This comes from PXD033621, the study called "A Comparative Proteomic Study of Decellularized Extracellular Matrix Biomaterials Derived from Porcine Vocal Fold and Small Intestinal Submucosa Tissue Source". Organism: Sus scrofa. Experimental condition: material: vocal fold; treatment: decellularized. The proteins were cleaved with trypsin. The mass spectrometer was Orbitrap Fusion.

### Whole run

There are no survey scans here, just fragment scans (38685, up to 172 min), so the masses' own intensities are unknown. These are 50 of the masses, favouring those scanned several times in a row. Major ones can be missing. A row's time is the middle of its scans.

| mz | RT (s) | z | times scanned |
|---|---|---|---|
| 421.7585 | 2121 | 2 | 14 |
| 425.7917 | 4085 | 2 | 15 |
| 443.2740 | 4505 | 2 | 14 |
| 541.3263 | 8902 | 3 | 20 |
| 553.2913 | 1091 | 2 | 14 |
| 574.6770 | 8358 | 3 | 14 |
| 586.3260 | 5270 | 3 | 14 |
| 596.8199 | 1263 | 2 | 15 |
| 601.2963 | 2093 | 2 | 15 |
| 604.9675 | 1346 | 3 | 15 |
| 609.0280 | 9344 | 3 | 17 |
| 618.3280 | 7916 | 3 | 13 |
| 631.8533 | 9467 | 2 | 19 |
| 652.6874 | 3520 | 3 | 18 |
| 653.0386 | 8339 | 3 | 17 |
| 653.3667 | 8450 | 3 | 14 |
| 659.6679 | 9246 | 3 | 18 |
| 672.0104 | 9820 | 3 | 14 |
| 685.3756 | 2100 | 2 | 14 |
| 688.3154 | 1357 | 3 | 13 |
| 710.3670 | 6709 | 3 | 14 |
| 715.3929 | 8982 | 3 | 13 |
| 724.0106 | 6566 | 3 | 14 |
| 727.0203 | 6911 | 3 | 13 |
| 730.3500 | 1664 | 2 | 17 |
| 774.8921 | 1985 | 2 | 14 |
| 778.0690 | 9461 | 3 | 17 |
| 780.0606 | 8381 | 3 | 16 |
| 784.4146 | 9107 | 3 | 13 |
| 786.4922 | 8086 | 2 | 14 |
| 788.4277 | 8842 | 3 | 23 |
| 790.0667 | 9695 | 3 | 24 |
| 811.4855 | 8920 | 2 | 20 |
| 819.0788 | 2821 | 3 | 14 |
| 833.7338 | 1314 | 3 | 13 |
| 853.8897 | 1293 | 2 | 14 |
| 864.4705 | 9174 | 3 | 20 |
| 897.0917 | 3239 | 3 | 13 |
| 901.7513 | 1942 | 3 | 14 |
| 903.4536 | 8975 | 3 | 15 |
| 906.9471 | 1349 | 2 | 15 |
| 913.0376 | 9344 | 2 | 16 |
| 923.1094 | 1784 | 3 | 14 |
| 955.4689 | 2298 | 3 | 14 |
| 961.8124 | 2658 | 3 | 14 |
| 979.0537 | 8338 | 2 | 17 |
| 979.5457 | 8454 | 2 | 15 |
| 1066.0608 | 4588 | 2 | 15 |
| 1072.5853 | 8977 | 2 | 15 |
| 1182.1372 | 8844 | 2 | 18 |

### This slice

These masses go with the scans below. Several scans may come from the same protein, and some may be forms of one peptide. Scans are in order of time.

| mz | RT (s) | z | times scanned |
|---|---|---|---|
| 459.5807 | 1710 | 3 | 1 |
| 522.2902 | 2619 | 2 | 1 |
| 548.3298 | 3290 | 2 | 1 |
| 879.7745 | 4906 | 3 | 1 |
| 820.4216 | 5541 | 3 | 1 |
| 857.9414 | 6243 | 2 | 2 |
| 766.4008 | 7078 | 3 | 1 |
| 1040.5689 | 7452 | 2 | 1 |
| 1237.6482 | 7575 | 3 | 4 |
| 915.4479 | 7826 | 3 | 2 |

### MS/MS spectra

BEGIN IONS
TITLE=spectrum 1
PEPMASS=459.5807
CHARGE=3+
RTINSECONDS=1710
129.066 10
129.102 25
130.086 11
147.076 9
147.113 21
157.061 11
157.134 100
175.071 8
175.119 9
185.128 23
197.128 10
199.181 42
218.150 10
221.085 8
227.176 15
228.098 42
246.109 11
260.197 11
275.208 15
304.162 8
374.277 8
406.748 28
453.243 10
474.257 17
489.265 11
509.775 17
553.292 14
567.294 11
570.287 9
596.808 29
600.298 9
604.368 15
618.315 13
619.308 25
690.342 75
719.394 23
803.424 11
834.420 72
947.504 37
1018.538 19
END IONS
Peak labels:
m/z 147.113: y1
m/z 275.208: y2
m/z 374.277: y3
m/z 604.368: y5
m/z 719.394: y6
m/z 834.420: y7
m/z 947.504: y8
m/z 474.257: y8(2+)
m/z 1018.538: y9
m/z 509.775: y9(2+)
m/z 553.292: y10(2+)
m/z 596.808: y11(2+)
m/z 185.128: b2
m/z 129.102: y1-18
m/z 130.086: y1-17
m/z 157.134: a2
m/z 147.076: int(SS-28)
m/z 157.061: int(SS-18)
m/z 175.071: int(SS)
m/z 228.098: int(SSA-18)
m/z 246.109: int(SSA)
Suggested sequence: ALSSALDDTEVKK [99%]
From: Vesicle-associated membrane protein-associated protein B (VAPB, A5GFS8)

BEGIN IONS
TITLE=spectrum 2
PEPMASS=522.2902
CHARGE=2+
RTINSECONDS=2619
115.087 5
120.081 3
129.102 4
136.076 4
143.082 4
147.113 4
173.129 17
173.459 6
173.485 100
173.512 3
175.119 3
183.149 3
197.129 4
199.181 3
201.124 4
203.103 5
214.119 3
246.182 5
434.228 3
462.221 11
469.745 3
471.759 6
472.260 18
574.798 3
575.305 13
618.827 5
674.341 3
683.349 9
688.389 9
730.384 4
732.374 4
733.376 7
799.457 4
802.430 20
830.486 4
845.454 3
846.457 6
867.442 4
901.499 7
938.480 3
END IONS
Peak labels:
m/z 147.113: y1
m/z 462.221: y4
m/z 575.305: y5
m/z 688.389: y6
m/z 802.430: y7
m/z 901.499: y8
m/z 143.082: b2
m/z 129.102: y1-18
m/z 115.087: a2
Suggested sequence: AAVNLLGEEK [99%]
From: Receptor expression-enhancing protein (A0A4X1U2A9)

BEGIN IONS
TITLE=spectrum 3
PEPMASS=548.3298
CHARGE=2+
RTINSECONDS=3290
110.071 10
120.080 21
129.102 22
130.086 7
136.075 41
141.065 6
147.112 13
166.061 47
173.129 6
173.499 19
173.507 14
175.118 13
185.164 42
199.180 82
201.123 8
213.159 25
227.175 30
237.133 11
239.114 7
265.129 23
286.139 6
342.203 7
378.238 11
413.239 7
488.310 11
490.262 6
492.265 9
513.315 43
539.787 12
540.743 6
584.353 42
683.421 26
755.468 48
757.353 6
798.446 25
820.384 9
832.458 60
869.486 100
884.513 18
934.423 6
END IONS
Peak labels:
m/z 175.118: y1
m/z 513.315: y5
m/z 584.353: y6
m/z 683.421: y7
m/z 798.446: y8
m/z 869.486: y9
m/z 227.175: b2
m/z 413.239: b4
m/z 199.180: a2
m/z 286.139: int(ADV)
Suggested sequence: LIADVAPGAIR [99%]
From: Flap endonuclease 1 (FEN1, F1RKS3)

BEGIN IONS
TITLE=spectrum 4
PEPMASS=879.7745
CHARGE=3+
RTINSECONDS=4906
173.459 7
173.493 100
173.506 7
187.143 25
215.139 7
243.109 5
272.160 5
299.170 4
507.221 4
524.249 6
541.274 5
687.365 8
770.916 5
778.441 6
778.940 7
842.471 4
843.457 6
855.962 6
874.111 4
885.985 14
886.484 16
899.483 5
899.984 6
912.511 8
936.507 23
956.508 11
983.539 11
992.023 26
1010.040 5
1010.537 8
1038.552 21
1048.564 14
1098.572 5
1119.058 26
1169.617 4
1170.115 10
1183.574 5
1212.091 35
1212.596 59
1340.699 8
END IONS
Peak labels:
m/z 778.441: y15(2+)
m/z 842.471: y16(2+)
m/z 885.985: y17(2+)
m/z 936.507: y18(2+)
m/z 1010.040: y19(2+)
m/z 1038.552: y20(2+)
m/z 1119.058: y21(2+)
m/z 1183.574: y22(2+)
m/z 1212.091: y23(2+)
m/z 215.139: b2
m/z 272.160: b3
m/z 187.143: a2
m/z 778.940: y15(2+) isotope
m/z 886.484: y17(2+) isotope
m/z 1010.537: y19(2+) isotope
m/z 1212.596: y23(2+) isotope
Suggested sequence: TLGEC[Carboxymethyl]GFTSQTARPQAPATVGLAFR [90%]
From: Elongin-B (A0A8D1AB17)
Further peaks fit a co-eluting peptide: GLQNQIANSGLTVELDAPKPQDLSK (3+, m/z 879.47): b3 299.170, b5 541.274, y6 687.365, y8 912.511, y10 1098.572, y12 1340.699

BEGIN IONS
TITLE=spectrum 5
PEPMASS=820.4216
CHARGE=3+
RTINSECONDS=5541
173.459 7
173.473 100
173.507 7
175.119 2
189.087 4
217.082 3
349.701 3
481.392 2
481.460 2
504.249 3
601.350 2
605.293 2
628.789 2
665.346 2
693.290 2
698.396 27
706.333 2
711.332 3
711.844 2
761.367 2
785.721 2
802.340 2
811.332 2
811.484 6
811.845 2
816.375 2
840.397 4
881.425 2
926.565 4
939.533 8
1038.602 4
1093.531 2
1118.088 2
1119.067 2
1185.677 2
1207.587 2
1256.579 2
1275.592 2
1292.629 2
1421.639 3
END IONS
Peak labels:
m/z 175.119: y1
m/z 601.350: y5
m/z 698.396: y6
m/z 349.701: y6(2+)
m/z 811.484: y7
m/z 939.533: y8
m/z 1038.602: y9
m/z 1185.677: y10
m/z 840.397: b7
m/z 1421.639: b12
m/z 711.332: b12(2+)
m/z 881.425: b15(2+)
m/z 1256.579: b11-18
m/z 628.789: b11-18(2+)
m/z 816.375: b14-17(2+)
Suggested sequence: EQLHFGQPSSYFVQLPQAVQR [90%]
From: Kynurenine--oxoglutarate transaminase 1 (KYAT1, A0A8D2C880)

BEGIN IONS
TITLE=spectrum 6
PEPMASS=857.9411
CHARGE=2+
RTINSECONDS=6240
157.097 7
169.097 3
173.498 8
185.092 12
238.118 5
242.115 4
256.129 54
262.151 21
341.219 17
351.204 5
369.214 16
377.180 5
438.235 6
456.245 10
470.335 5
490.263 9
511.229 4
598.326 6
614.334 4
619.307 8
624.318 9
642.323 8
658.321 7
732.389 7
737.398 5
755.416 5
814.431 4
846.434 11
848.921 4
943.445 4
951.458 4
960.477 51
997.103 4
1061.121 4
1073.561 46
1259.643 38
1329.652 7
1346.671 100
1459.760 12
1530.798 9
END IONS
Peak labels:
m/z 262.151: y2
m/z 377.180: y3
m/z 490.263: y4
m/z 619.307: y5
m/z 732.389: y6
m/z 846.434: y7
m/z 960.477: y8
m/z 1073.561: y9
m/z 1259.643: y10
m/z 1346.671: y11
m/z 1459.760: y12
m/z 1530.798: y13
m/z 814.431: y14(2+)
m/z 185.092: b2
m/z 256.129: b3
m/z 369.214: b4
m/z 456.245: b5
m/z 642.323: b6
m/z 755.416: b7
m/z 943.445: y8-17
m/z 1329.652: y11-17
m/z 238.118: b3-18
m/z 351.204: b4-18
m/z 438.235: b5-18
m/z 624.318: b6-18
m/z 737.398: b7-18
m/z 157.097: a2
m/z 341.219: a4
m/z 614.334: a6
m/z 169.097: int(PA)
Suggested sequence: SPAISWINNLELDSR [99%]
From: UDP-glucose ceramide glucosyltransferase-like 1 (UGGT1, A0A4X1VSC0)

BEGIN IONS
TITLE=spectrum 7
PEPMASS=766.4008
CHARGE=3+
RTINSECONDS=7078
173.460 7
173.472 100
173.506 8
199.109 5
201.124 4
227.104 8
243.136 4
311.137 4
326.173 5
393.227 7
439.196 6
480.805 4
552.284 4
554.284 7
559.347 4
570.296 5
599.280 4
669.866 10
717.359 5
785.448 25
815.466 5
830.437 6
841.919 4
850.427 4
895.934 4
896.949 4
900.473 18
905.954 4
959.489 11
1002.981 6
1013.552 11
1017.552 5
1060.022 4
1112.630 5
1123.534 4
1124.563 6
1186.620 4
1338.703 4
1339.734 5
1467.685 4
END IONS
Peak labels:
m/z 559.347: y5
m/z 785.448: y7
m/z 393.227: y7(2+)
m/z 900.473: y8
m/z 1013.552: y9
m/z 1112.630: y10
m/z 1338.703: y12
m/z 669.866: y12(2+)
m/z 570.296: b5
m/z 717.359: b6
m/z 830.437: b7
m/z 959.489: b8
m/z 311.137: b3-18
m/z 439.196: b4-18
m/z 552.284: b5-18
m/z 326.173: int(PEV)
m/z 554.284: int(PEVLD)
Suggested sequence: EAQQLFLEPEVLDPEAVELK [90%]
From: Flap endonuclease 1 (FEN1, F1RKS3)

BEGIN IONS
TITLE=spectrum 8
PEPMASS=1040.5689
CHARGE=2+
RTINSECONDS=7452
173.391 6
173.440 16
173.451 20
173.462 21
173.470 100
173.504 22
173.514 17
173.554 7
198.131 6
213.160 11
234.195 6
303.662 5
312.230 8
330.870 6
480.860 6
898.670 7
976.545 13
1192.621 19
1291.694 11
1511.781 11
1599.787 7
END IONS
Peak labels:
m/z 976.545: y8
m/z 1192.621: y10
m/z 1291.694: y11
m/z 1511.781: y13
m/z 213.160: b2
m/z 312.230: b3
Suggested sequence: VLVLGSGYVSEPVLEYLSR [90%]
From: Alpha-aminoadipic semialdehyde synthase, mitochondrial (AASS, A0A8D0YUY5)

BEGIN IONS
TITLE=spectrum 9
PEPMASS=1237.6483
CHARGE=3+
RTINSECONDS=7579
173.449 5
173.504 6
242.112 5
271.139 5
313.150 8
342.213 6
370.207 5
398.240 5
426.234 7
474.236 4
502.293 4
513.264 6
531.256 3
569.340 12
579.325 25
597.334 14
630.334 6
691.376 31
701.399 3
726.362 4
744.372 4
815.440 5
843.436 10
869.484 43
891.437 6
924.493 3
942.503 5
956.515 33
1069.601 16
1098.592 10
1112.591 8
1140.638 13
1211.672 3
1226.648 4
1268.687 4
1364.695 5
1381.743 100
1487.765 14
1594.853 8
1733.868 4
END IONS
Peak labels: none
Suggested sequence: none found

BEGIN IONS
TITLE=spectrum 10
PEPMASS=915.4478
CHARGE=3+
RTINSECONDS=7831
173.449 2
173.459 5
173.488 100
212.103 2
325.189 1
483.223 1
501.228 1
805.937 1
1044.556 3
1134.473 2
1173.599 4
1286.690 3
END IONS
Peak labels:
m/z 1044.556: y9
m/z 1173.599: y10
m/z 1286.690: y11
m/z 805.937: y14(2+)
m/z 501.228: b5
m/z 1134.473: b12
m/z 483.223: b5-18
Suggested sequence: DATNVGDEGGFAPNILEN[Deamidated]NEALELLK [30%]; or DATNVGDEGGFAPNILENN[Deamidated]EALELLK [25%]; or another sequence or form [45%]
The peaks do not settle the modification site.
From: Beta-enolase (ENO3, Q1KYT0), if the peptide is right

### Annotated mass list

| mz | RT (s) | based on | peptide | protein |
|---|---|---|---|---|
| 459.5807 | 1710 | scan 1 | ALSSALDDTEVKK | VAPB |
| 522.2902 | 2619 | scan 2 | AAVNLLGEEK | Receptor expression-enhancing protein (A0A4X1U2A9) |
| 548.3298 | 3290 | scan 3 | LIADVAPGAIR | FEN1 |
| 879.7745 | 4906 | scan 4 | TLGEC[Carboxymethyl]GFTSQTARPQAPATVGLAFR | Elongin-B (A0A8D1AB17) |
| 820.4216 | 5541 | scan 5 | EQLHFGQPSSYFVQLPQAVQR | KYAT1 |
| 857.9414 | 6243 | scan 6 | SPAISWINNLELDSR | UGGT1 |
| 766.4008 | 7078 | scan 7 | EAQQLFLEPEVLDPEAVELK | FEN1 |
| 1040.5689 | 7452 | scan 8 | VLVLGSGYVSEPVLEYLSR | AASS |
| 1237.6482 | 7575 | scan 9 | no label | - |
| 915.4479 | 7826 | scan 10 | DATNVGDEGGFAPNILEN[Deamidated]NEALELLK (only a guess) | ENO3, if the peptide is right |

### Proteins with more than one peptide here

- Scans 3 and 7: 2 peptides of Flap endonuclease 1 (FEN1, F1RKS3). These scans cover residues 9-19 and 278-297 of its 380 residues.